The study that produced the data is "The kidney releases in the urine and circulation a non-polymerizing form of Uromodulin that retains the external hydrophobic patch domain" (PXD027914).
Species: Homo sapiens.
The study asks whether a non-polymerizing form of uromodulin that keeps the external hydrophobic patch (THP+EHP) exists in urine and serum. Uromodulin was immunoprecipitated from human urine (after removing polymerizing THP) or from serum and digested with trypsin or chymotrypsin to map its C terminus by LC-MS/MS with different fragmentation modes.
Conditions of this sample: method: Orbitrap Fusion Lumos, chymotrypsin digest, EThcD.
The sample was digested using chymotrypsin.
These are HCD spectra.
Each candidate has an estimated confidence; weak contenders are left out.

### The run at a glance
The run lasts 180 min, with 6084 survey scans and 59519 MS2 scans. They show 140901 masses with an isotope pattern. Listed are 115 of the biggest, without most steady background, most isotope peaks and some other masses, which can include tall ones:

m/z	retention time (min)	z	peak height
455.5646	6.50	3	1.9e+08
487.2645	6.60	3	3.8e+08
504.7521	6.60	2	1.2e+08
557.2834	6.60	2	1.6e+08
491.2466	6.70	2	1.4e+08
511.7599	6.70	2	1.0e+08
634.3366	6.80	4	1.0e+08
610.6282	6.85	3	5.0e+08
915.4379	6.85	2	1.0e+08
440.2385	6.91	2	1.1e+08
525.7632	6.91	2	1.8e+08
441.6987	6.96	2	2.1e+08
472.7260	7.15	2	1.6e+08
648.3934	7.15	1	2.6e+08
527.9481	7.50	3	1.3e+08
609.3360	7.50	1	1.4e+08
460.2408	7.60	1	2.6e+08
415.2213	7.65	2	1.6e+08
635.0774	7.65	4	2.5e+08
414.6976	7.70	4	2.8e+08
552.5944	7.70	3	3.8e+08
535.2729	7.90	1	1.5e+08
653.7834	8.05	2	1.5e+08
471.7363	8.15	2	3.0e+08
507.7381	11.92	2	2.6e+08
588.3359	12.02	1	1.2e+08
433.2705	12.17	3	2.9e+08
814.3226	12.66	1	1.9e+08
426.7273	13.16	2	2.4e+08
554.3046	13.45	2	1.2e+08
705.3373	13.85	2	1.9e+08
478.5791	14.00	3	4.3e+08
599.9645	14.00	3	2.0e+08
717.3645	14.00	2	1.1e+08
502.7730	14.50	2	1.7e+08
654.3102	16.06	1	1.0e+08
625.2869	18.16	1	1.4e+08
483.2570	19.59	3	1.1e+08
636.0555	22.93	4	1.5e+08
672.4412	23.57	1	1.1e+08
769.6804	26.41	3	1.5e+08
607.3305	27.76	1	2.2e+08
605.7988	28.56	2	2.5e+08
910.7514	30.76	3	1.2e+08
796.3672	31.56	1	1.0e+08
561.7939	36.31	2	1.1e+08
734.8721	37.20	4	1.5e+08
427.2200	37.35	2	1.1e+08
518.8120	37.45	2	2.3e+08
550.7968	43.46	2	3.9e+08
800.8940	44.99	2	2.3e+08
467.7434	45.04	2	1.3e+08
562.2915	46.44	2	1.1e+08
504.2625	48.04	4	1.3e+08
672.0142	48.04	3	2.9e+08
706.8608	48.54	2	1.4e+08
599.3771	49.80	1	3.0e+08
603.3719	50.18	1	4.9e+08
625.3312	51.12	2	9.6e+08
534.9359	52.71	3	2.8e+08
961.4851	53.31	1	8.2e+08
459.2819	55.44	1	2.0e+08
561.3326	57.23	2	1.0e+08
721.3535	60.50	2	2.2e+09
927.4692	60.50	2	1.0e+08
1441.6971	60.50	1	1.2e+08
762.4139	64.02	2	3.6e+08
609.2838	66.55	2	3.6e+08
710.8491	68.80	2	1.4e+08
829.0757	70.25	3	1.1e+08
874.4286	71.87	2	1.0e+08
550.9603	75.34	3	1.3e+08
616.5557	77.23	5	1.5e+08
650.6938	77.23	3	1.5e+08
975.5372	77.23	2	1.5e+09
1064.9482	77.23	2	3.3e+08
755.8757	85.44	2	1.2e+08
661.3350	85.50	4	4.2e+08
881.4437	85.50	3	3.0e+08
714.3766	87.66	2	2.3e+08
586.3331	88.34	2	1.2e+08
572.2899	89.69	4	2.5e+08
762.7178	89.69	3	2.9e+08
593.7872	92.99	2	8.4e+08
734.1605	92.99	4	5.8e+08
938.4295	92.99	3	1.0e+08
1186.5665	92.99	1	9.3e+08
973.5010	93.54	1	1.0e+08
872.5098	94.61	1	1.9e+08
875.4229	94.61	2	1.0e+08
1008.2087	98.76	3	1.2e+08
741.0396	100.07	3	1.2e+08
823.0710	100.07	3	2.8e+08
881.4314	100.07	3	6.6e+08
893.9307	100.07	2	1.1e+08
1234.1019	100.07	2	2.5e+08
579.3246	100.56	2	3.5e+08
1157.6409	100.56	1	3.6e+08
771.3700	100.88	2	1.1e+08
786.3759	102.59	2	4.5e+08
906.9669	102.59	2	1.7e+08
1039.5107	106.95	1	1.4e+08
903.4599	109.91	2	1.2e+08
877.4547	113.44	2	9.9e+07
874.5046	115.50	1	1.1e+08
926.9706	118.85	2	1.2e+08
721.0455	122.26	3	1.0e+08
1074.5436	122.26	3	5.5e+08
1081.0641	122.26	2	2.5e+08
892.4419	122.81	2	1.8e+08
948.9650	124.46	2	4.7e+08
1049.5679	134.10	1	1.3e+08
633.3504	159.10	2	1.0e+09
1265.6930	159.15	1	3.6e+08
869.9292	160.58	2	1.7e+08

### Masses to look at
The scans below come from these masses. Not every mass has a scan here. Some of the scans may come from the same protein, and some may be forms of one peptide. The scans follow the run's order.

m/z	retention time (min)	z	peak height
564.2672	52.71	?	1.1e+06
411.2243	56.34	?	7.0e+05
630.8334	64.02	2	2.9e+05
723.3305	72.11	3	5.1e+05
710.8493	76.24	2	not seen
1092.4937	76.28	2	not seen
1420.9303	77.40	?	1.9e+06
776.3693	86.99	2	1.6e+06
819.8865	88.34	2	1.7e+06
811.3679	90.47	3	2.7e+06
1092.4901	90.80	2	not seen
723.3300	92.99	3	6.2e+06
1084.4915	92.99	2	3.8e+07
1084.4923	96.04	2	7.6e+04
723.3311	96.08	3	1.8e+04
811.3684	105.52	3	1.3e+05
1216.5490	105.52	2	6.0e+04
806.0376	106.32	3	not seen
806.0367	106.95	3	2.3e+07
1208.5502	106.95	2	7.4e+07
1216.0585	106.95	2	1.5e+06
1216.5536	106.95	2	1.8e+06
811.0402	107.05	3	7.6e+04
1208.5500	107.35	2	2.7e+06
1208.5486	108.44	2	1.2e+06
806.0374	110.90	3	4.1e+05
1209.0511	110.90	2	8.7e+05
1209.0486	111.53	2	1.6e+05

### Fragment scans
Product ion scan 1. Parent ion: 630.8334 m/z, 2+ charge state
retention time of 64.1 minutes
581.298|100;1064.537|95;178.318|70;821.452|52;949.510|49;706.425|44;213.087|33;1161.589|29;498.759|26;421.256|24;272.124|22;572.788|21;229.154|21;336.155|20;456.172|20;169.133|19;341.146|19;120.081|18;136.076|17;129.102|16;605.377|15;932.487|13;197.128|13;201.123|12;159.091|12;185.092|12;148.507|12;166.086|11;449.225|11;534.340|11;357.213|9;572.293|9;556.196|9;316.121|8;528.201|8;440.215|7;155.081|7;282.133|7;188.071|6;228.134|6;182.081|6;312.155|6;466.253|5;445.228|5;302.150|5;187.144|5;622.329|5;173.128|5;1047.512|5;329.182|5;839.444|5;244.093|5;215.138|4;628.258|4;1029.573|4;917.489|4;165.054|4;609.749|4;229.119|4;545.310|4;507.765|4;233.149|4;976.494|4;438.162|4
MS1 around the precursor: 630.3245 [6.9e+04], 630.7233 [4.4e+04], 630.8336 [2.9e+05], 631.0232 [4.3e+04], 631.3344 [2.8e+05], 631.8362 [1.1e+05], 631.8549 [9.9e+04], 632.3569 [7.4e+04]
Matches:
1. VPDQDTAIRVF: 99%
Protein: Immunoglobulin heavy constant mu (IGHM, P01871) (or a close relative)
Peaks accounted for:
mz,ion
120.08,Imm-F
166.09,y1
169.13,a2
185.09,internal-PD-CO
197.13,b2
213.09,internal-PD
244.09,internal-DQ
312.16,b3
341.15,internal-PDQ
421.26,y3
440.22,b4
456.17,internal-PDQD
466.25,y8-H2O++
498.76,b9++
534.34,y4
572.29,y10-H2O++
572.79,y10-NH3++
581.30,y10++
605.38,y5
628.26,internal-PDQDTA
706.43,y6
821.45,y7
932.49,y8-NH3
949.51,y8
1047.51,y9-NH3
1064.54,y9
1161.59,y10

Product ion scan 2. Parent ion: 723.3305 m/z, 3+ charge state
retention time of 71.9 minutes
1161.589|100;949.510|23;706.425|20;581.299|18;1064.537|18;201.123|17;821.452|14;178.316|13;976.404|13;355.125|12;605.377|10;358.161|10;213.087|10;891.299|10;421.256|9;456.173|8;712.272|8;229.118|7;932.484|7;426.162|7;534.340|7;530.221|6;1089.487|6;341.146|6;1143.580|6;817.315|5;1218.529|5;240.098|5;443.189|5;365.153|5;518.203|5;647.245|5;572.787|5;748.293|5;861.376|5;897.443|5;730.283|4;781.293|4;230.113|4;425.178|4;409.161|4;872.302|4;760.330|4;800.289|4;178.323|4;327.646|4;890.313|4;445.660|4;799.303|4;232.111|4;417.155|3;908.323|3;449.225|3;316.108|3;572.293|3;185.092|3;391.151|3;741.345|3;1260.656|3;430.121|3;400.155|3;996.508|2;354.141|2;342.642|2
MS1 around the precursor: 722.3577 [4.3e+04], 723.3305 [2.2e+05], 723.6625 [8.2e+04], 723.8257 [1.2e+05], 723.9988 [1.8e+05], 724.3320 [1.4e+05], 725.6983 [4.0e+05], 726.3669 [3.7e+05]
Matches:
1. QQN(+0.98)ASSMC(+57.02)VPDQDTAIRVF: 40%
2. Q(+0.98)QNASSMC(+57.02)VPDQDTAIRVF: 35%
3. QQ(+0.98)NASSMC(+57.02)VPDQDTAIRVF: 25%
The peaks do not settle the modification site.
Protein: Immunoglobulin heavy constant mu (IGHM, P01871) (or a close relative)
Peaks accounted for (top candidate):
mz,ion
185.09,internal-PD-CO
213.09,internal-PD
240.10,b2-NH3
341.15,internal-PDQ
354.14,b3-H2O
355.13,b3-NH3
421.26,y3
425.18,b4-H2O
426.16,b4-NH3
443.19,b4
456.17,internal-PDQD
530.22,b5
534.34,y4
572.29,y10-H2O++
572.79,y10-NH3++
581.30,y10++
605.38,y5
706.43,y6
730.28,b7-H2O
748.29,b7
821.45,y7
890.31,b8-H2O
891.30,b8-NH3
908.32,b8
932.48,y8-NH3
949.51,y8
1064.54,y9
1143.58,y10-H2O
1161.59,y10
1260.66,y11

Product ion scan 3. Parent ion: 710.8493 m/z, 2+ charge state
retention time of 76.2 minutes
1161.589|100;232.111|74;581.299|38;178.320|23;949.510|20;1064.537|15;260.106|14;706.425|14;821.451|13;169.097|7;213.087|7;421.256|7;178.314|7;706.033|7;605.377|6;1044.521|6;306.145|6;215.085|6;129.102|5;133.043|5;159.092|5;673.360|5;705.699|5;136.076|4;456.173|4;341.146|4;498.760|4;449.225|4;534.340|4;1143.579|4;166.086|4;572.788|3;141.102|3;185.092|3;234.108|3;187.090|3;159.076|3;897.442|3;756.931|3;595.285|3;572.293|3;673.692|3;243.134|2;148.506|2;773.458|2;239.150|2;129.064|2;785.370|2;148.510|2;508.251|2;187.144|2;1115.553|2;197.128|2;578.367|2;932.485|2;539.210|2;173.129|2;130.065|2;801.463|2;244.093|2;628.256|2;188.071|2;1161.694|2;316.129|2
Relative to scan 1, this peptide measures about 160.03 Da heavier. Recurring here: that scan's y4, y5, y6, y7, y8, y9, y10 and y10++.
Matches:
1. C(+57.02)VPDQDTAIRVF: 99%
Protein: Immunoglobulin heavy constant mu (IGHM, P01871) (or a close relative)
Peaks accounted for:
mz,ion
133.04,a1
166.09,y1
185.09,internal-PD-CO
197.13,internal-VP
213.09,internal-PD
232.11,a2
244.09,internal-DQ
260.11,b2
341.15,internal-PDQ
421.26,y3
456.17,internal-PDQD
534.34,y4
572.29,y10-H2O++
572.79,y10-NH3++
581.30,y10++
605.38,y5
628.26,internal-PDQDTA
706.43,y6
821.45,y7
932.49,y8-NH3
949.51,y8
1064.54,y9
1143.58,y10-H2O
1161.59,y10

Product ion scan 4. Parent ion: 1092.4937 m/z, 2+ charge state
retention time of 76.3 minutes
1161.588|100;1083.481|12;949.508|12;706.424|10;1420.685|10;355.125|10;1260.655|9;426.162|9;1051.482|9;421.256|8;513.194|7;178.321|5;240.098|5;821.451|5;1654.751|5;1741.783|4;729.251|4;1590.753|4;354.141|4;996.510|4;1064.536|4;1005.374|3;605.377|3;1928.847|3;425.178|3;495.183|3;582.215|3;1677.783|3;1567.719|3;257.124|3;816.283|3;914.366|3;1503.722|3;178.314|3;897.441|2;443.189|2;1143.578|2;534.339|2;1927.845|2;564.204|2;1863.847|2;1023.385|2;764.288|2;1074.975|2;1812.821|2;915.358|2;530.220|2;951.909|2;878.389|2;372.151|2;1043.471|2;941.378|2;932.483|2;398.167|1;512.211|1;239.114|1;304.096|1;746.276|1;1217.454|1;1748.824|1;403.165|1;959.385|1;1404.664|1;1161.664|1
Compared with scan 3, this peptide measures about 763.29 Da heavier. The peaks in common include scan 3's y3, y4, y5, y6, y7, y8, y9 and y10. Shifted by that mass: that scan's b2 to 1023.39 (b9 here).
Matches:
1. QQN(+0.98)ASSM(+15.99)C(+57.02)VPDQDTAIRVF: 99%
Protein: Immunoglobulin heavy constant mu (IGHM, P01871) (or a close relative)
Peaks accounted for:
mz,ion
239.11,b2-H2O
240.10,b2-NH3
257.12,b2
354.14,b3-H2O
355.13,b3-NH3
372.15,b3
421.26,y3
425.18,b4-H2O
426.16,b4-NH3
443.19,b4
512.21,b5-H2O
513.19,b5-NH3
530.22,b5
534.34,y4
605.38,y5
706.42,y6
746.28,b7-H2O
764.29,b7
821.45,y7
932.48,y8-NH3
949.51,y8
951.91,b17-NH3++
959.39,b9-CH4SO
1005.37,b9-H2O
1023.39,b9
1064.54,y9
1083.48,parent-H2O++
1143.58,y10-H2O
1161.59,y10
1217.45,b11-H2O
1260.66,y11
1420.69,y12
1503.72,y13-CH4SO
1567.72,y13
1590.75,y14-CH4SO
1654.75,y14
1677.78,y15-CH4SO
1741.78,y15
1748.82,y16-CH4SO
1812.82,y16
1863.85,y17-CH4SO
1927.85,y17
1928.85,y17 isotope

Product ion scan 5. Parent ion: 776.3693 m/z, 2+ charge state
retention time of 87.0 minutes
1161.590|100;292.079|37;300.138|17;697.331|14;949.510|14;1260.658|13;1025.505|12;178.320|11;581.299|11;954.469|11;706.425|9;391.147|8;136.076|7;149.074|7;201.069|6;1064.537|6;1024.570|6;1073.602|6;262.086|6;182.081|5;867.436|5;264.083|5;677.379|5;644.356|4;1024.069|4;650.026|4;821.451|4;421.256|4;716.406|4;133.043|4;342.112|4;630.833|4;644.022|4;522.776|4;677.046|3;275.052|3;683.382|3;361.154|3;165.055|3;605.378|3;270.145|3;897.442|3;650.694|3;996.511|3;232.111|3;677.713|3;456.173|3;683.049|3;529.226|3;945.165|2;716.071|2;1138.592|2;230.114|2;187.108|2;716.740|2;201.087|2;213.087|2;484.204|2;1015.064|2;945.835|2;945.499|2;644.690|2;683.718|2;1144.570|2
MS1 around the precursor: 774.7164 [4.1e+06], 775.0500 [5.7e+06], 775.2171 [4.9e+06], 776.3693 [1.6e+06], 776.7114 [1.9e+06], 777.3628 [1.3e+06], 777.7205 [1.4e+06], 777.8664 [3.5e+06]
Compared with scan 3, the neutral mass is about 131.04 Da heavier. The peaks in common include scan 3's y3, y5, y6, y7, y8, y9, y10 and y10++. Moved by the same mass: scan 3's b2 to 391.15 (b3 here).
Matches:
1. MC(+57.02)VPDQDTAIRVF: 99%
Protein: Immunoglobulin heavy constant mu (IGHM, P01871) (or a close relative)
Peaks accounted for:
mz,ion
133.04,Imm-C(cam)
213.09,internal-PD
264.08,a2
292.08,b2
391.15,b3
421.26,y3
456.17,internal-PDQD
581.30,y10++
605.38,y5
630.83,y11++
706.43,y6
821.45,y7
949.51,y8
1064.54,y9
1144.57,y10-NH3
1161.59,y10
1260.66,y11

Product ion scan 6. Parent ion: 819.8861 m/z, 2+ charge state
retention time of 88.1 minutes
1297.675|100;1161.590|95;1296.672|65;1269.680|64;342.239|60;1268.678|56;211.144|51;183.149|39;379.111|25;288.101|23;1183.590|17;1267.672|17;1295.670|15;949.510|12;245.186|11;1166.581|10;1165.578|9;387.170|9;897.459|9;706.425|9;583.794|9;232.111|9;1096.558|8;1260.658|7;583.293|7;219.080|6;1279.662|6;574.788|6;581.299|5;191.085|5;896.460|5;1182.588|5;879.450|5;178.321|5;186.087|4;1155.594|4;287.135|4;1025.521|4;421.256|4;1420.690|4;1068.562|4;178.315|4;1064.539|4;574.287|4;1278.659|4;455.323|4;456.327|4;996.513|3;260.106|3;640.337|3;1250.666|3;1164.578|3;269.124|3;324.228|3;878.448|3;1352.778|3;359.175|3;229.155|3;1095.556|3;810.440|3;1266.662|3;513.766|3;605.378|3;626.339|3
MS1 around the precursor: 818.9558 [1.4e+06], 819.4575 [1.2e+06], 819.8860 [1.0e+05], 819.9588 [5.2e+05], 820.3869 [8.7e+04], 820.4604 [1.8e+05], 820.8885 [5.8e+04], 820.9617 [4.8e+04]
Relative to scan 5, this peptide measures about 87.03 Da heavier. The peaks in common include that scan's y3, y5, y6, y8, y9, y10, y10++ and y11. Shifted by that mass: scan 5's b2 to 379.11 (b3 here).
Matches:
1. SMC(+57.02)VPDQDTAIRVF: 99%
Protein: Immunoglobulin heavy constant mu (IGHM, P01871) (or a close relative)
Peaks accounted for:
mz,ion
191.09,a2
219.08,b2
379.11,b3
421.26,y3
581.30,y10++
605.38,y5
706.43,y6
949.51,y8
1064.54,y9
1161.59,y10
1260.66,y11
1420.69,y12

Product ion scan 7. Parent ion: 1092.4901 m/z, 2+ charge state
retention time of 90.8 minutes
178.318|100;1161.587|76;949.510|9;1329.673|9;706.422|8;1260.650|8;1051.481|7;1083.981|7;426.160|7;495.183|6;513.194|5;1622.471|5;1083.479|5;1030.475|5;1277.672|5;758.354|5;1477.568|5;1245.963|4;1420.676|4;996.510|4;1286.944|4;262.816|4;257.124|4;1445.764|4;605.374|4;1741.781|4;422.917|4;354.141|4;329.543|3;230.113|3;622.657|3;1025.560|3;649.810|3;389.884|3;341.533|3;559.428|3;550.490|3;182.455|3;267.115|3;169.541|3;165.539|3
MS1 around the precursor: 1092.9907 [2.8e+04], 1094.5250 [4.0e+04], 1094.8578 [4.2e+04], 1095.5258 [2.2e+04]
The same precursor as scan 4, but 15 min later. Recurring here: that scan's b2, y5, y6, y8, y10, y11, y12 and y15.
Matches:
1. QQN(+0.98)ASSM(+15.99)C(+57.02)VPDQDTAIRVF: 85%
Protein: Immunoglobulin heavy constant mu (IGHM, P01871) (or a close relative)
Peaks accounted for:
mz,ion
257.12,b2
354.14,b3-H2O
426.16,b4-NH3
513.19,b5-NH3
605.37,y5
706.42,y6
949.51,y8
1083.48,parent-H2O++
1083.98,parent-NH3++
1161.59,y10
1260.65,y11
1420.68,y12
1741.78,y15

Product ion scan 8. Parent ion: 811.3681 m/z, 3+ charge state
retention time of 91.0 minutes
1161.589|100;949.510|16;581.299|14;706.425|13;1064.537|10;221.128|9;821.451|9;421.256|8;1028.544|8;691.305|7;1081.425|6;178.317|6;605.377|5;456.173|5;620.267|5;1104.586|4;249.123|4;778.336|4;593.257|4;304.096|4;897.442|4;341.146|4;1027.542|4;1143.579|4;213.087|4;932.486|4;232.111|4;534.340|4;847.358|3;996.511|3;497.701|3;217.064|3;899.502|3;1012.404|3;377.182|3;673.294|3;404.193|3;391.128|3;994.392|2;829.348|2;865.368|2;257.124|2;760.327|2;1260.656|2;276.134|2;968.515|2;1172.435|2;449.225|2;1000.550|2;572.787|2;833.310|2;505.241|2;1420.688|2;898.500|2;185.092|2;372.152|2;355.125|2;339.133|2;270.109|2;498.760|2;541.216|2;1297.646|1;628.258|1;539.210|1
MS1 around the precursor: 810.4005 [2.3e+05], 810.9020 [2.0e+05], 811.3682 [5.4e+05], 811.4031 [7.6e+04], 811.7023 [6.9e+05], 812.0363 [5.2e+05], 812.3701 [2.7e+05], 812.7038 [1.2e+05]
Against scan 4, this peptide measures about 248.11 Da heavier. Shared peaks include that scan's y5, y6, y7, y8, y9, y10, y11 and y12. Shifted by that mass: scan 4's b2 to 505.24 (b4 here), b3 to 620.27 (b5 here), b4 to 691.31 (b6 here), b5 to 778.34 (b7 here), b7 to 1012.40 (b9 here).
Matches:
1. TFQQN(+0.98)ASSM(+15.99)C(+57.02)VPDQDTAIRVF: 95%
Protein: Immunoglobulin heavy constant mu (IGHM, P01871) (or a close relative)
Peaks accounted for:
mz,ion
185.09,internal-PD-CO
213.09,internal-PD
221.13,a2
249.12,b2
257.12,internal-QQ
276.13,internal-FQ
341.15,internal-PDQ
372.15,internal-QQN(+0.98)
377.18,b3
404.19,internal-FQQ
421.26,y3
456.17,internal-PDQD
505.24,b4
534.34,y4
572.79,y10-NH3++
581.30,y10++
605.38,y5
620.27,b5
628.26,internal-PDQDTA
673.29,b6-H2O
691.31,b6
706.43,y6
760.33,b7-H2O
778.34,b7
821.45,y7
847.36,b8-H2O
865.37,b8
932.49,y8-NH3
949.51,y8
994.39,b9-H2O
1012.40,b9
1064.54,y9
1143.58,y10-H2O
1161.59,y10
1172.44,b10
1260.66,y11
1420.69,y12

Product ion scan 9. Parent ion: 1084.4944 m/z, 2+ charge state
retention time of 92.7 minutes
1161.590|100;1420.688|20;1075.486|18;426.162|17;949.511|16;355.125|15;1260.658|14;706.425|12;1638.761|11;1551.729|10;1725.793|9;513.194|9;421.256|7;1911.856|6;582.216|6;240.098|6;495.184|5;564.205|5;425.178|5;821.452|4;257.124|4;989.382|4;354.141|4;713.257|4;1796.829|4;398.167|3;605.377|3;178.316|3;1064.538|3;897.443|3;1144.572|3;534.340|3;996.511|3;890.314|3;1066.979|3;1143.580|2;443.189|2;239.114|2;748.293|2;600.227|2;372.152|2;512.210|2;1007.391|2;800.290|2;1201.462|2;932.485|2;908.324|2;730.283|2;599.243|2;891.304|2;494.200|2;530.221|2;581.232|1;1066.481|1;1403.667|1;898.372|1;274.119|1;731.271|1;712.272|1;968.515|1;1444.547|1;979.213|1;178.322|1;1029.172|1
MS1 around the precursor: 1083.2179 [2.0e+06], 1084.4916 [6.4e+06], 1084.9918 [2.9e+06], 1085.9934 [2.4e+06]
Relative to scan 7, this peptide measures about 15.99 Da lighter. The peaks in common include that scan's b2, y5, y6, y8, y10, y11 and y12. Moved by the same mass: scan 7's y15 to 1725.79.
Matches:
1. QQN(+0.98)ASSMC(+57.02)VPDQDTAIRVF: 99%
Protein: Immunoglobulin heavy constant mu (IGHM, P01871) (or a close relative)
Peaks accounted for:
mz,ion
239.11,b2-H2O
240.10,b2-NH3
257.12,b2
354.14,b3-H2O
355.13,b3-NH3
372.15,b3
421.26,y3
425.18,b4-H2O
426.16,b4-NH3
443.19,b4
512.21,b5-H2O
513.19,b5-NH3
530.22,b5
534.34,y4
599.24,b6-H2O
600.23,b6-NH3
605.38,y5
706.43,y6
730.28,b7-H2O
731.27,b7-NH3
748.29,b7
821.45,y7
890.31,b8-H2O
891.30,b8-NH3
908.32,b8
932.49,y8-NH3
949.51,y8
989.38,b9-H2O
1007.39,b9
1064.54,y9
1075.49,parent-H2O++
1143.58,y10-H2O
1144.57,y10-NH3
1161.59,y10
1201.46,b11-H2O
1260.66,y11
1403.67,y12-NH3
1420.69,y12
1444.55,b13-H2O
1551.73,y13
1638.76,y14
1725.79,y15
1796.83,y16
1911.86,y17

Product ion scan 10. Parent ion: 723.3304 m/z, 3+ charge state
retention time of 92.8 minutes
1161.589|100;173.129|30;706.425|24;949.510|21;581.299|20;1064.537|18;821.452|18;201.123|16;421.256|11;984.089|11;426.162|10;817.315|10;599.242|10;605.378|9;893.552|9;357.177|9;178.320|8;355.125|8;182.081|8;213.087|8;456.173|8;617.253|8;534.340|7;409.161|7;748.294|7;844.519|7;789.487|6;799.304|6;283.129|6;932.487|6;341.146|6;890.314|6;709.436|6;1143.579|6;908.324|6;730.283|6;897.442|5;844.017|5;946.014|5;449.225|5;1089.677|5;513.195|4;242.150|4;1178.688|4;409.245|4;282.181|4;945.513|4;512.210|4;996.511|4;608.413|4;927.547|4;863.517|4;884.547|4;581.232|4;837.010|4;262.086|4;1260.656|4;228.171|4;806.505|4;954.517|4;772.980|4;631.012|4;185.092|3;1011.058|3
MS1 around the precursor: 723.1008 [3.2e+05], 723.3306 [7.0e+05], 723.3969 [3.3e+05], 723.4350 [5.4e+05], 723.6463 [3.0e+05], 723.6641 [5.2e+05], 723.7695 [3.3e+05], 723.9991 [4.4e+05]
Same neutral mass as scan 9, in a different charge state and at about the same time. The peaks in common include that scan's y4, y5, y6, y7, y8, y9, y10 and y11.
Matches:
1. QQN(+0.98)ASSMC(+57.02)VPDQDTAIRVF: 50%
2. QQ(+0.98)NASSMC(+57.02)VPDQDTAIRVF: 45%
The peaks do not settle the modification site.
Protein: Immunoglobulin heavy constant mu (IGHM, P01871) (or a close relative)
Peaks accounted for (top candidate):
mz,ion
185.09,internal-PD-CO
213.09,internal-PD
341.15,internal-PDQ
355.13,b3-NH3
421.26,y3
426.16,b4-NH3
456.17,internal-PDQD
512.21,b5-H2O
513.20,b5-NH3
534.34,y4
581.30,y10++
599.24,b6-H2O
605.38,y5
617.25,b6
706.43,y6
730.28,b7-H2O
748.29,b7
821.45,y7
890.31,b8-H2O
908.32,b8
932.49,y8-NH3
949.51,y8
1064.54,y9
1143.58,y10-H2O
1161.59,y10
1260.66,y11

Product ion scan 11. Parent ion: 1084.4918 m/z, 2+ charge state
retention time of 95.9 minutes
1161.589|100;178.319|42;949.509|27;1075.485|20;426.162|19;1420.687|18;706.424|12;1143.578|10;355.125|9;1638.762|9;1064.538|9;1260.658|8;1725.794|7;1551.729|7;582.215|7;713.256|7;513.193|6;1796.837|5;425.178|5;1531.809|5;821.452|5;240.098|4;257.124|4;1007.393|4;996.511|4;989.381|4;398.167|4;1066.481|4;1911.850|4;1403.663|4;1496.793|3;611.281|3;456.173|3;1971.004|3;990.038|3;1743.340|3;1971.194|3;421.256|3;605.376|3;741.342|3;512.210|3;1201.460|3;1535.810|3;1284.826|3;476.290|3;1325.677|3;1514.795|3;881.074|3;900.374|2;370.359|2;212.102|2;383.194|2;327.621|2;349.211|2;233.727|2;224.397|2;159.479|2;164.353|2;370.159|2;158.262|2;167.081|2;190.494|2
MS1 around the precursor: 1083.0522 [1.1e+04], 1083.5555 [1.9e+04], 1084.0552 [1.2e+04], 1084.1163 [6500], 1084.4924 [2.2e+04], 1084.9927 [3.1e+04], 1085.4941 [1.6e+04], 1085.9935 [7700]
The same precursor as scan 9, but 3 min later. Shared peaks include that scan's y10, y11, y12, y13, y14, y15, y16 and y17.
Matches:
1. QQN(+0.98)ASSMC(+57.02)VPDQDTAIRVF: 90%
Protein: Immunoglobulin heavy constant mu (IGHM, P01871) (or a close relative)
Peaks accounted for:
mz,ion
240.10,b2-NH3
257.12,b2
355.13,b3-NH3
421.26,y3
425.18,b4-H2O
426.16,b4-NH3
456.17,internal-PDQD
512.21,b5-H2O
513.19,b5-NH3
605.38,y5
706.42,y6
821.45,y7
949.51,y8
989.38,b9-H2O
1007.39,b9
1064.54,y9
1075.49,parent-H2O++
1143.58,y10-H2O
1161.59,y10
1201.46,b11-H2O
1260.66,y11
1403.66,y12-NH3
1420.69,y12
1551.73,y13
1638.76,y14
1725.79,y15
1796.84,y16
1911.85,y17

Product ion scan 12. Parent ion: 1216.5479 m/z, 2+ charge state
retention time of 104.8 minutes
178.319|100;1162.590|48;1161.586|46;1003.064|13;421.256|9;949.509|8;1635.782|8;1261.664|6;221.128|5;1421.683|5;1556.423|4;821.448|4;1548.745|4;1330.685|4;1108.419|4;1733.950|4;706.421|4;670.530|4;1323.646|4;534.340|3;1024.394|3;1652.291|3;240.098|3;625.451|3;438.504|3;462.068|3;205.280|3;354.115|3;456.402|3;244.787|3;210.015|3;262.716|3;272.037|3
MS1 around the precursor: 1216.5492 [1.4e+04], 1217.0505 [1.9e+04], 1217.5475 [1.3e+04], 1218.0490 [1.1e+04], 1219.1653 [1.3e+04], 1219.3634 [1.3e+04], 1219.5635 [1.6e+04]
Matches:
1. TFQQN(+0.98)ASSM(+15.99)C(+57.02)VPDQDTAIRVF: 25%
2. TFQQNASSM(+15.99)C(+57.02)VPDQ(+0.98)DTAIRVF: 15%
3. TFQQ(+0.98)NASSM(+15.99)C(+57.02)VPDQDTAIRVF: 10%
4. TFQ(+0.98)QNASSM(+15.99)C(+57.02)VPDQDTAIRVF: 10%
The peaks do not settle the modification site.
Protein: Immunoglobulin heavy constant mu (IGHM, P01871) (or a close relative), if the peptide is right
Peaks accounted for (top candidate):
mz,ion
221.13,a2
421.26,y3
534.34,y4
706.42,y6
821.45,y7
949.51,y8
1161.59,y10
1162.59,y10 isotope

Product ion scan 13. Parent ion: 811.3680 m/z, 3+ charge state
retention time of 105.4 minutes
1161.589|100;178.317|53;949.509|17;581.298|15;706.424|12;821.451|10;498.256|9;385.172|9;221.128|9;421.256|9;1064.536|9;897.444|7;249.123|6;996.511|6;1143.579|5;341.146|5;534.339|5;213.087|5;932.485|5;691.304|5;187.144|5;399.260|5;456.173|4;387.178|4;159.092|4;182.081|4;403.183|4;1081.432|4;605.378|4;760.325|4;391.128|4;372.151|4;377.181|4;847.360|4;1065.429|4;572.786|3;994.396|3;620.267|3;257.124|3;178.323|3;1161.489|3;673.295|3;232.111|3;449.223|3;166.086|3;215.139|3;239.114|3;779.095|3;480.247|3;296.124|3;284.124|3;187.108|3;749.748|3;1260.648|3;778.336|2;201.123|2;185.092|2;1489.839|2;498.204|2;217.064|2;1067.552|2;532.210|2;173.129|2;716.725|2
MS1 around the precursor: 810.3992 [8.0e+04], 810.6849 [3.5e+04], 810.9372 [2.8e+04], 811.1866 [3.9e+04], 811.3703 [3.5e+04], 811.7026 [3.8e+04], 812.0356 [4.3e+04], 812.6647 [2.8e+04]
Same precursor as scan 8, but 14 min later. Shared peaks include that scan's y5, y6, y7, y8, y9, y10, y10++ and y11.
Matches:
1. TFQQN(+0.98)ASSM(+15.99)C(+57.02)VPDQDTAIRVF: 65%
2. TFQQ(+0.98)NASSM(+15.99)C(+57.02)VPDQDTAIRVF: 30%
The peaks do not settle the modification site.
Protein: Immunoglobulin heavy constant mu (IGHM, P01871) (or a close relative)
Peaks accounted for (top candidate):
mz,ion
166.09,y1
185.09,internal-PD-CO
213.09,internal-PD
221.13,a2
249.12,b2
257.12,internal-QQ
341.15,internal-PDQ
372.15,internal-QQN(+0.98)
377.18,b3
421.26,y3
456.17,internal-PDQD
534.34,y4
572.79,y10-NH3++
581.30,y10++
605.38,y5
620.27,b5
673.30,b6-H2O
691.30,b6
706.42,y6
760.33,b7-H2O
778.34,b7
821.45,y7
847.36,b8-H2O
932.49,y8-NH3
949.51,y8
994.40,b9-H2O
1064.54,y9
1143.58,y10-H2O
1161.59,y10
1260.65,y11

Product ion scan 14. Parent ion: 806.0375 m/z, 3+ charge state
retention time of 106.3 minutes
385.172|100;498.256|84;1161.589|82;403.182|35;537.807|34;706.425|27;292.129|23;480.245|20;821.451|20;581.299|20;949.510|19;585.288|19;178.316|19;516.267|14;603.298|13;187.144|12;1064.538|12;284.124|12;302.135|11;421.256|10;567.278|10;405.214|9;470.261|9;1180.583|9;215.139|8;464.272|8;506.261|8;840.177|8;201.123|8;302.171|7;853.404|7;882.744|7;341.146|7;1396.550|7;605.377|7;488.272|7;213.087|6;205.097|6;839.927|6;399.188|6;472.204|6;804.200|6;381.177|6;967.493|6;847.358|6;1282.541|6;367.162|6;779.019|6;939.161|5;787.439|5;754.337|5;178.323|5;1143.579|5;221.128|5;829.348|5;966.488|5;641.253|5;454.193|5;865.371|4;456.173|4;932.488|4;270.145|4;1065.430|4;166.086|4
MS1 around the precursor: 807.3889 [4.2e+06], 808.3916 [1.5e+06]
Matches:
1. TFQQN(+0.98)ASSMC(+57.02)VPDQDTAIRVF: 40%
2. TFQQ(+0.98)NASSMC(+57.02)VPDQDTAIRVF: 25%
3. TFQ(+0.98)QNASSMC(+57.02)VPDQDTAIRVF: 20%
The peaks do not settle the modification site.
Protein: Immunoglobulin heavy constant mu (IGHM, P01871) (or a close relative)
Peaks accounted for (top candidate):
mz,ion
166.09,y1
221.13,a2
341.15,internal-PDQ
421.26,y3
456.17,internal-PDQD
581.30,y10++
605.38,y5
706.43,y6
821.45,y7
847.36,b8-H2O
865.37,b8
932.49,y8-NH3
949.51,y8
1064.54,y9
1143.58,y10-H2O
1161.59,y10

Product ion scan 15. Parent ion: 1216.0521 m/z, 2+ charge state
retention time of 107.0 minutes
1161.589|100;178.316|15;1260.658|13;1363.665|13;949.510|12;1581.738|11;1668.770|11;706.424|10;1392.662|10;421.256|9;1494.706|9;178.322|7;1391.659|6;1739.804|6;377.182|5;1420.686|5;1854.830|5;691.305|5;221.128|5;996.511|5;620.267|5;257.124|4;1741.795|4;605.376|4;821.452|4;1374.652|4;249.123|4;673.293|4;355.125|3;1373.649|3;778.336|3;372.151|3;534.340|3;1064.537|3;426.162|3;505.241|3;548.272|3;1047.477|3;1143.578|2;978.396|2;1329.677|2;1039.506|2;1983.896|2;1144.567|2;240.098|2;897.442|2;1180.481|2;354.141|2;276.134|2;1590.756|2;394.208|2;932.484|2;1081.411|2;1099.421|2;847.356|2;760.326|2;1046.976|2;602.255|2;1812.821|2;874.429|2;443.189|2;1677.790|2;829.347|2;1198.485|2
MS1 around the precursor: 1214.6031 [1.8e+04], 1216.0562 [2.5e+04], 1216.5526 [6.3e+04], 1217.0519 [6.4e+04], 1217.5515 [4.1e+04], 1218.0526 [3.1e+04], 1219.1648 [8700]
Compared with scan 8, this peptide measures about 0.99 Da lighter. The peaks in common include that scan's y5, y6, y7, y8, y9, y10, y11 and y12.
Matches:
1. TFQQNASSM(+15.99)C(+57.02)VPDQDTAIRVF: 99%
Protein: Immunoglobulin heavy constant mu (IGHM, P01871) (or a close relative)
Peaks accounted for:
mz,ion
221.13,a2
249.12,b2
257.12,internal-QQ
276.13,internal-FQ
377.18,b3
421.26,y3
505.24,b4
534.34,y4
602.26,b5-NH3
605.38,y5
673.29,b6-NH3
706.42,y6
760.33,b7-NH3
821.45,y7
847.36,b8-NH3
932.48,y8-NH3
949.51,y8
1064.54,y9
1143.58,y10-H2O
1144.57,y10-NH3
1161.59,y10
1260.66,y11
1420.69,y12
1590.76,y14-CH4SO
1677.79,y15-CH4SO
1741.80,y15
1812.82,y16

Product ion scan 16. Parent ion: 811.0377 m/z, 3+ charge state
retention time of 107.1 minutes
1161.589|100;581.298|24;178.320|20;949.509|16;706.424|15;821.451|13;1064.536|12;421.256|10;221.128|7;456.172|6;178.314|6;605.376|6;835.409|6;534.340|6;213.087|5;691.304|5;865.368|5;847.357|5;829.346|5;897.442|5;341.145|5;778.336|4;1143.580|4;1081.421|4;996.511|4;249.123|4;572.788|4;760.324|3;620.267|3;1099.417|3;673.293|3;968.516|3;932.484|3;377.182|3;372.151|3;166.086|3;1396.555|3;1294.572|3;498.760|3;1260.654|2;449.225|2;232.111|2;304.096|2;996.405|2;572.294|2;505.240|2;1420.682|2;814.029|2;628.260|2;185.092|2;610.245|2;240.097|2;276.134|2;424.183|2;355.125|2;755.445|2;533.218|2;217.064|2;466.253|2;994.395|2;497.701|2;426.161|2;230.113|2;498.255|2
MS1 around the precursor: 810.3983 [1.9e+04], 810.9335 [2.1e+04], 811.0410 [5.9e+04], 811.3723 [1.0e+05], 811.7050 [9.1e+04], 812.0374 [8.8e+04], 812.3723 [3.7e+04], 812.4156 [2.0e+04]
The same neutral mass as scan 15, at another charge and at about the same time. Recurring here: that scan's y5, y6, y7, y8, y9, y10, y11 and y12.
Matches:
1. TFQQNASSM(+15.99)C(+57.02)VPDQDTAIRVF: 99%
Protein: Immunoglobulin heavy constant mu (IGHM, P01871) (or a close relative)
Peaks accounted for:
mz,ion
166.09,y1
185.09,internal-PD-CO
213.09,internal-PD
221.13,a2
249.12,b2
276.13,internal-FQ
341.15,internal-PDQ
377.18,b3
421.26,y3
456.17,internal-PDQD
466.25,y8-H2O++
505.24,b4
534.34,y4
572.29,y10-H2O++
572.79,y10-NH3++
581.30,y10++
605.38,y5
628.26,internal-PDQDTA
673.29,b6-NH3
706.42,y6
760.32,b7-NH3
821.45,y7
847.36,b8-NH3
932.48,y8-NH3
949.51,y8
994.40,b9-NH3
1064.54,y9
1143.58,y10-H2O
1161.59,y10
1260.65,y11
1420.68,y12

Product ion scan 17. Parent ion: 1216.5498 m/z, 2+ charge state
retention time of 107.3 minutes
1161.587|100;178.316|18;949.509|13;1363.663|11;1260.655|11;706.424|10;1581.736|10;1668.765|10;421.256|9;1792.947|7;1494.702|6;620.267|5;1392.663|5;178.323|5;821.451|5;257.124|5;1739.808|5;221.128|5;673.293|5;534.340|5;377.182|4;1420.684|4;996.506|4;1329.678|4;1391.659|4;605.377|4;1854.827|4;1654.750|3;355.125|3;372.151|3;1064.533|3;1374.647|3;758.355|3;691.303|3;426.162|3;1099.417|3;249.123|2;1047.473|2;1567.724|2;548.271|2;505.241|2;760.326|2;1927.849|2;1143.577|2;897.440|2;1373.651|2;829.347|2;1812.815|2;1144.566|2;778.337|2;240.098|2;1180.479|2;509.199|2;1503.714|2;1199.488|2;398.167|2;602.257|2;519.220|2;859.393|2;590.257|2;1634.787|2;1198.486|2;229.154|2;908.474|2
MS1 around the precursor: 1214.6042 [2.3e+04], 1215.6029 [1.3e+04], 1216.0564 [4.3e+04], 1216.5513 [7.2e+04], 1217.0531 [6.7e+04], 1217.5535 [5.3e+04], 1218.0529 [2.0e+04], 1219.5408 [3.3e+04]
Same neutral mass as scan 8, at another charge, but 16 min later. Shared peaks include scan 8's y5, y6, y7, y8, y9, y10, y11 and y12.
Matches:
1. TFQQN(+0.98)ASSM(+15.99)C(+57.02)VPDQDTAIRVF: 99%
Protein: Immunoglobulin heavy constant mu (IGHM, P01871) (or a close relative)
Peaks accounted for:
mz,ion
221.13,a2
249.12,b2
257.12,internal-QQ
372.15,internal-QQN(+0.98)
377.18,b3
421.26,y3
505.24,b4
519.22,internal-FQQN(+0.98)
534.34,y4
602.26,b5-H2O
605.38,y5
620.27,b5
673.29,b6-H2O
691.30,b6
706.42,y6
760.33,b7-H2O
778.34,b7
821.45,y7
949.51,y8
1064.53,y9
1143.58,y10-H2O
1144.57,y10-NH3
1161.59,y10
1260.66,y11
1420.68,y12
1503.71,y13-CH4SO
1567.72,y13
1654.75,y14
1812.82,y16
1927.85,y17

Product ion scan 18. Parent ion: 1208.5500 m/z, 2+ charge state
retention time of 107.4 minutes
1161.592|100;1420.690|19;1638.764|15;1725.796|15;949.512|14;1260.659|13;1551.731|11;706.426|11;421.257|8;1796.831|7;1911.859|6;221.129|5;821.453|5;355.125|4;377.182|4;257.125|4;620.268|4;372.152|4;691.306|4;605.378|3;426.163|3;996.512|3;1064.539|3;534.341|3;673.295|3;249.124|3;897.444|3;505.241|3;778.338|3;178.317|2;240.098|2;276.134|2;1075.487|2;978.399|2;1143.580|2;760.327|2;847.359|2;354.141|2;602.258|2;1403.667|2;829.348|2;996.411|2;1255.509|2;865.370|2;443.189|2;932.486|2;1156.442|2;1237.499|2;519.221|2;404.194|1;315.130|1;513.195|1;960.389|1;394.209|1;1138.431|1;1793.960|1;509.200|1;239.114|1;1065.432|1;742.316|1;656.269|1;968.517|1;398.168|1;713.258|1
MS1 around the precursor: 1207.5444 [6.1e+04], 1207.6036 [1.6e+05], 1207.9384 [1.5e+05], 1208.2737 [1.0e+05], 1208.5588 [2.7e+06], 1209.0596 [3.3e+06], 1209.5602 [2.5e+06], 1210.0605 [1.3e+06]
Compared with scan 8, the neutral mass is about 16.00 Da lighter. The peaks in common include that scan's y5, y6, y7, y8, y9, y10, y11 and y12. Shifted by that mass: that scan's b9 to 996.41, b10 to 1156.44.
Matches:
1. TFQQN(+0.98)ASSMC(+57.02)VPDQDTAIRVF: 99%
Protein: Immunoglobulin heavy constant mu (IGHM, P01871) (or a close relative)
Peaks accounted for:
mz,ion
221.13,a2
249.12,b2
257.13,internal-QQ
276.13,internal-FQ
315.13,internal-QN(+0.98)A
372.15,internal-QQN(+0.98)
377.18,b3
404.19,internal-FQQ
421.26,y3
443.19,internal-QQN(+0.98)A
505.24,b4
519.22,internal-FQQN(+0.98)
534.34,y4
602.26,b5-H2O
605.38,y5
620.27,b5
673.30,b6-H2O
691.31,b6
706.43,y6
760.33,b7-H2O
778.34,b7
821.45,y7
847.36,b8-H2O
865.37,b8
932.49,y8-NH3
949.51,y8
978.40,b9-H2O
996.41,b9
1064.54,y9
1075.49,y19-H2O++
1138.43,b10-H2O
1143.58,y10-H2O
1156.44,b10
1161.59,y10
1237.50,b11-H2O
1255.51,b11
1260.66,y11
1403.67,y12-NH3
1420.69,y12
1551.73,y13
1638.76,y14
1725.80,y15
1796.83,y16
1911.86,y17

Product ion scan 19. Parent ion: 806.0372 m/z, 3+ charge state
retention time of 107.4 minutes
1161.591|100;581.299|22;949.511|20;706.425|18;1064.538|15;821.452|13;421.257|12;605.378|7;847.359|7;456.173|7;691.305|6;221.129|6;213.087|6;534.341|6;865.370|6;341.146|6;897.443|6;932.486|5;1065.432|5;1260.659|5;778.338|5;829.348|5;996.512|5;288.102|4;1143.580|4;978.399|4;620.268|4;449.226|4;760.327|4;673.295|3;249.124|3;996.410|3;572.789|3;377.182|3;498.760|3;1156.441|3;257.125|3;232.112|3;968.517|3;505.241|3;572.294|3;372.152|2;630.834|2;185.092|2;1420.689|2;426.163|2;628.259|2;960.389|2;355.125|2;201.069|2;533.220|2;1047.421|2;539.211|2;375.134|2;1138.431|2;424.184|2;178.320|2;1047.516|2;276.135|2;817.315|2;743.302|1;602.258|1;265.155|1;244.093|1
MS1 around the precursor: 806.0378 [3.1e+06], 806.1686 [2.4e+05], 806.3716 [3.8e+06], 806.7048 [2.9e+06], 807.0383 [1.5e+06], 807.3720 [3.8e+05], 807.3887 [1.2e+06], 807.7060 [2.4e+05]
The same neutral mass as scan 18, in a different charge state and at about the same time. Shared peaks include that scan's y5, y6, y7, y8, y9, y10, y11 and y12.
Matches:
1. TFQQN(+0.98)ASSMC(+57.02)VPDQDTAIRVF: 95%
Protein: Immunoglobulin heavy constant mu (IGHM, P01871) (or a close relative)
Peaks accounted for:
mz,ion
185.09,internal-PD-CO
213.09,internal-PD
221.13,a2
244.09,internal-QN(+0.98)
249.12,b2
257.13,internal-QQ
265.16,y2
276.14,internal-FQ
341.15,internal-PDQ
372.15,internal-QQN(+0.98)
377.18,b3
421.26,y3
456.17,internal-PDQD
505.24,b4
534.34,y4
572.29,y10-H2O++
572.79,y10-NH3++
581.30,y10++
602.26,b5-H2O
605.38,y5
620.27,b5
628.26,internal-PDQDTA
630.83,y11++
673.30,b6-H2O
691.31,b6
706.43,y6
760.33,b7-H2O
778.34,b7
821.45,y7
847.36,b8-H2O
865.37,b8
932.49,y8-NH3
949.51,y8
978.40,b9-H2O
996.41,b9
1047.52,y9-NH3
1064.54,y9
1138.43,b10-H2O
1143.58,y10-H2O
1156.44,b10
1161.59,y10
1260.66,y11
1420.69,y12

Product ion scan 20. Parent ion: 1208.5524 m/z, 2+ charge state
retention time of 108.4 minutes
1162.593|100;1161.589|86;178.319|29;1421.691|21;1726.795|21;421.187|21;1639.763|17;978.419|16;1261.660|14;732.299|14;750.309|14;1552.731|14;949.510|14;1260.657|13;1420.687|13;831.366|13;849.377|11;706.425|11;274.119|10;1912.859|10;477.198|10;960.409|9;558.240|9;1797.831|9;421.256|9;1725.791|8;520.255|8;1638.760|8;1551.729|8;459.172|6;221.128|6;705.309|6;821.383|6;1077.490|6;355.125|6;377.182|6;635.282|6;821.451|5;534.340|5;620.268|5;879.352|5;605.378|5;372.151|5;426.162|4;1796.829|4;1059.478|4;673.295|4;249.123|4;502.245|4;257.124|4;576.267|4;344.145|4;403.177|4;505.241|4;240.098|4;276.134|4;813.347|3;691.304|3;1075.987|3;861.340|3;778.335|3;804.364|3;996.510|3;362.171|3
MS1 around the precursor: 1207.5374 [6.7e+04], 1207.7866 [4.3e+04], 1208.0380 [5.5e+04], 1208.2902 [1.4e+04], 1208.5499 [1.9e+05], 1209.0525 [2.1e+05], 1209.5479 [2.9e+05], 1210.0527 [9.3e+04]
Same neutral mass as scan 19, in a different charge state. Shared peaks include scan 19's y4, y5, y6, y7, y8, y10, y11 and y12.
Matches:
1. TFQQN(+0.98)ASSMC(+57.02)VPDQDTAIRVF: 98%
Protein: Immunoglobulin heavy constant mu (IGHM, P01871) (or a close relative)
Peaks accounted for:
mz,ion
221.13,a2
249.12,b2
372.15,internal-QQN(+0.98)
377.18,b3
421.26,y3
505.24,b4
534.34,y4
605.38,y5
620.27,b5
673.30,b6-H2O
691.30,b6
706.43,y6
778.34,b7
821.45,y7
949.51,y8
1075.99,y19-NH3++
1161.59,y10
1162.59,y10 isotope
1260.66,y11
1261.66,y11 isotope
1420.69,y12
1421.69,y12 isotope
1551.73,y13
1552.73,y13 isotope
1638.76,y14
1725.79,y15
1796.83,y16
1797.83,y16 isotope

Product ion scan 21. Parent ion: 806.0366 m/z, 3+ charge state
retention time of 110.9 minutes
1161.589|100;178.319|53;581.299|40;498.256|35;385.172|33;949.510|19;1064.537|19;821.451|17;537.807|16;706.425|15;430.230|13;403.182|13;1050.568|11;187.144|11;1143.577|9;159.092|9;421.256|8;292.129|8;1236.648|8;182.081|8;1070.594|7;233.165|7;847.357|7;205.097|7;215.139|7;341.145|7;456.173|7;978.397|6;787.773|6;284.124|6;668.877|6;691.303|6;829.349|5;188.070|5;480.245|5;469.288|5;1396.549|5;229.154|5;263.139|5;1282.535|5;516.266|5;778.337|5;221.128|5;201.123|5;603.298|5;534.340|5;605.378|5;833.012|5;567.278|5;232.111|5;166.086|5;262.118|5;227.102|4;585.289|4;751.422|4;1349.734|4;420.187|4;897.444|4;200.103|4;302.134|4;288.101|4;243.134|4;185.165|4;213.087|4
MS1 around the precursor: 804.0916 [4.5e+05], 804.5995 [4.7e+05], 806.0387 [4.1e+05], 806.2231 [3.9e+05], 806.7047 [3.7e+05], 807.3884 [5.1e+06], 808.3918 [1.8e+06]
Matches:
1. TFQQN(+0.98)ASSMC(+57.02)VPDQDTAIRVF: 40%
2. TFQQ(+0.98)NASSMC(+57.02)VPDQDTAIRVF: 30%
3. TFQ(+0.98)QNASSMC(+57.02)VPDQDTAIRVF: 20%
The peaks do not settle the modification site.
Protein: Immunoglobulin heavy constant mu (IGHM, P01871) (or a close relative)
Peaks accounted for (top candidate):
mz,ion
166.09,y1
213.09,internal-PD
221.13,a2
341.15,internal-PDQ
421.26,y3
456.17,internal-PDQD
534.34,y4
581.30,y10++
605.38,y5
691.30,b6
706.43,y6
778.34,b7
821.45,y7
847.36,b8-H2O
949.51,y8
978.40,b9-H2O
1064.54,y9
1143.58,y10-H2O
1161.59,y10

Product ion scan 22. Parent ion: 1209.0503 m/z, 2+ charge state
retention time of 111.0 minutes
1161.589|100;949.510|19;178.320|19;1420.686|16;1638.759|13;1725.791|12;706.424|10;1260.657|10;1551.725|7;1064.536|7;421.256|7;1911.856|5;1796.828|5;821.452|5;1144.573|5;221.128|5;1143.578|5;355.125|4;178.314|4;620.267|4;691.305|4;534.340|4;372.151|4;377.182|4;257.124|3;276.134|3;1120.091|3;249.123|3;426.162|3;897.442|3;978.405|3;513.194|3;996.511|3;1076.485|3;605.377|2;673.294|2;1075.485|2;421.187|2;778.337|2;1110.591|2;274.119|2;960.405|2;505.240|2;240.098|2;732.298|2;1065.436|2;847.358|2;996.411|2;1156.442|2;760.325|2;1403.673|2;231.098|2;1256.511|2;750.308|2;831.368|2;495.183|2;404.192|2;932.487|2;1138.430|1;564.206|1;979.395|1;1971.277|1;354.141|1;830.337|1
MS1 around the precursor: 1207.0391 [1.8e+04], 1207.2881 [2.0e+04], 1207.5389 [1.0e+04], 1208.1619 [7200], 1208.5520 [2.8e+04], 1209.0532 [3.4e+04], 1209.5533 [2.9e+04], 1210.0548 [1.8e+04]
Matches:
1. TFQQN(+0.98)ASSMC(+57.02)VPDQDTAIRVF picked at isotope +1: 90%
Protein: Immunoglobulin heavy constant mu (IGHM, P01871) (or a close relative)
Peaks accounted for:
mz,ion
221.13,a2
249.12,b2
257.12,internal-QQ
276.13,internal-FQ
372.15,internal-QQN(+0.98)
377.18,b3
404.19,internal-FQQ
421.26,y3
505.24,b4
534.34,y4
605.38,y5
620.27,b5
673.29,b6-H2O
691.31,b6
706.42,y6
760.33,b7-H2O
778.34,b7
821.45,y7
847.36,b8-H2O
932.49,y8-NH3
949.51,y8
978.41,b9-H2O
996.41,b9
1064.54,y9
1075.49,y19-H2O++
1138.43,b10-H2O
1143.58,y10-H2O
1144.57,y10-NH3
1156.44,b10
1161.59,y10
1260.66,y11
1403.67,y12-NH3
1420.69,y12
1551.73,y13
1638.76,y14
1725.79,y15
1796.83,y16
1911.86,y17

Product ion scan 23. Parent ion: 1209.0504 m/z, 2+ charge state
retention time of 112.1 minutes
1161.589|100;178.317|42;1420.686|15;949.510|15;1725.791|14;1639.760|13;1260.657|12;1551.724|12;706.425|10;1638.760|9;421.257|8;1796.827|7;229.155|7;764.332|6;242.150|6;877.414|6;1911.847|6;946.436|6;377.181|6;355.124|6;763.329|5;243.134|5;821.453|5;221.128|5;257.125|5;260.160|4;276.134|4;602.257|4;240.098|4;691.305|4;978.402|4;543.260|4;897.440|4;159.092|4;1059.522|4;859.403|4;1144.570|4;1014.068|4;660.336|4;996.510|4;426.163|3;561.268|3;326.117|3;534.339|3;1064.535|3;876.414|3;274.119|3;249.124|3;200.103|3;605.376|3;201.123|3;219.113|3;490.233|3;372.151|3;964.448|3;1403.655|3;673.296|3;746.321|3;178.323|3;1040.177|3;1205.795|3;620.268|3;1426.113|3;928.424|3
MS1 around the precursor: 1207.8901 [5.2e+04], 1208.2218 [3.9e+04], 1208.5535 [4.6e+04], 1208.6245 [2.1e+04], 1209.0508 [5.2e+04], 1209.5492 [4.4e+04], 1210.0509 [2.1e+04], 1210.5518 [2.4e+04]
Matches:
1. TFQQN(+0.98)ASSMC(+57.02)VPDQDTAIRVF picked at isotope +1: 90%
Protein: Immunoglobulin heavy constant mu (IGHM, P01871) (or a close relative)
Peaks accounted for:
mz,ion
221.13,a2
249.12,b2
257.13,internal-QQ
276.13,internal-FQ
372.15,internal-QQN(+0.98)
377.18,b3
421.26,y3
534.34,y4
602.26,b5-H2O
605.38,y5
620.27,b5
673.30,b6-H2O
691.31,b6
706.43,y6
821.45,y7
949.51,y8
978.40,b9-H2O
1064.54,y9
1144.57,y10-NH3
1161.59,y10
1260.66,y11
1403.66,y12-NH3
1420.69,y12
1551.72,y13
1638.76,y14
1639.76,y14 isotope
1725.79,y15
1796.83,y16
1911.85,y17

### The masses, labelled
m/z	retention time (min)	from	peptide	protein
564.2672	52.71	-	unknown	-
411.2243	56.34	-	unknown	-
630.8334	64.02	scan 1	VPDQDTAIRVF	IGHM (or a close relative)
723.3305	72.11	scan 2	QQN(+0.98)ASSMC(+57.02)VPDQDTAIRVF (site uncertain)	IGHM (or a close relative)
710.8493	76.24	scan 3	C(+57.02)VPDQDTAIRVF	IGHM (or a close relative)
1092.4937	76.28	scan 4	QQN(+0.98)ASSM(+15.99)C(+57.02)VPDQDTAIRVF	IGHM (or a close relative)
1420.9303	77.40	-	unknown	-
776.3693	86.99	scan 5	MC(+57.02)VPDQDTAIRVF	IGHM (or a close relative)
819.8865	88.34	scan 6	SMC(+57.02)VPDQDTAIRVF	IGHM (or a close relative)
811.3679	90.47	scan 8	TFQQN(+0.98)ASSM(+15.99)C(+57.02)VPDQDTAIRVF	IGHM (or a close relative)
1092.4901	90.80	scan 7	QQN(+0.98)ASSM(+15.99)C(+57.02)VPDQDTAIRVF	IGHM (or a close relative)
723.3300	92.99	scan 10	QQN(+0.98)ASSMC(+57.02)VPDQDTAIRVF (site uncertain)	IGHM (or a close relative)
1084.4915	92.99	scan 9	QQN(+0.98)ASSMC(+57.02)VPDQDTAIRVF	IGHM (or a close relative)
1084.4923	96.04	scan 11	QQN(+0.98)ASSMC(+57.02)VPDQDTAIRVF	IGHM (or a close relative)
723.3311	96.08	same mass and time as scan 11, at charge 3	QQN(+0.98)ASSMC(+57.02)VPDQDTAIRVF	IGHM (or a close relative)
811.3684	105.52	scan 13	TFQQN(+0.98)ASSM(+15.99)C(+57.02)VPDQDTAIRVF (site uncertain)	IGHM (or a close relative)
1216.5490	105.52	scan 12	TFQQN(+0.98)ASSM(+15.99)C(+57.02)VPDQDTAIRVF (only a guess)	IGHM (or a close relative), if the peptide is right
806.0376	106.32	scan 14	TFQQN(+0.98)ASSMC(+57.02)VPDQDTAIRVF (site uncertain)	IGHM (or a close relative)
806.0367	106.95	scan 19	TFQQN(+0.98)ASSMC(+57.02)VPDQDTAIRVF	IGHM (or a close relative)
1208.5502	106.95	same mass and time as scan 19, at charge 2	TFQQN(+0.98)ASSMC(+57.02)VPDQDTAIRVF	IGHM (or a close relative)
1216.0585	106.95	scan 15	TFQQNASSM(+15.99)C(+57.02)VPDQDTAIRVF	IGHM (or a close relative)
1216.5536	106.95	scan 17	TFQQN(+0.98)ASSM(+15.99)C(+57.02)VPDQDTAIRVF	IGHM (or a close relative)
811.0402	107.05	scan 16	TFQQNASSM(+15.99)C(+57.02)VPDQDTAIRVF	IGHM (or a close relative)
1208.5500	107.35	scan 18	TFQQN(+0.98)ASSMC(+57.02)VPDQDTAIRVF	IGHM (or a close relative)
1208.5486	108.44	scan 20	TFQQN(+0.98)ASSMC(+57.02)VPDQDTAIRVF	IGHM (or a close relative)
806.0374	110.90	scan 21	TFQQN(+0.98)ASSMC(+57.02)VPDQDTAIRVF (site uncertain)	IGHM (or a close relative)
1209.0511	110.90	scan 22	TFQQN(+0.98)ASSMC(+57.02)VPDQDTAIRVF picked at isotope +1	IGHM (or a close relative)
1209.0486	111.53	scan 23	TFQQN(+0.98)ASSMC(+57.02)VPDQDTAIRVF picked at isotope +1	IGHM (or a close relative)

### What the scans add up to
- Scans 1, 2, 3, 4, 5, 6, 7, 8, 9, 10, 11, 13, 14, 15, 16, 17, 18, 19, 20, 21, 22 and 23: 6 peptides of Immunoglobulin heavy constant mu (IGHM, P01871). These scans cover residues 205-225 of its 474 residues. Each could also come from a close relative. Scan 12 may belong here too.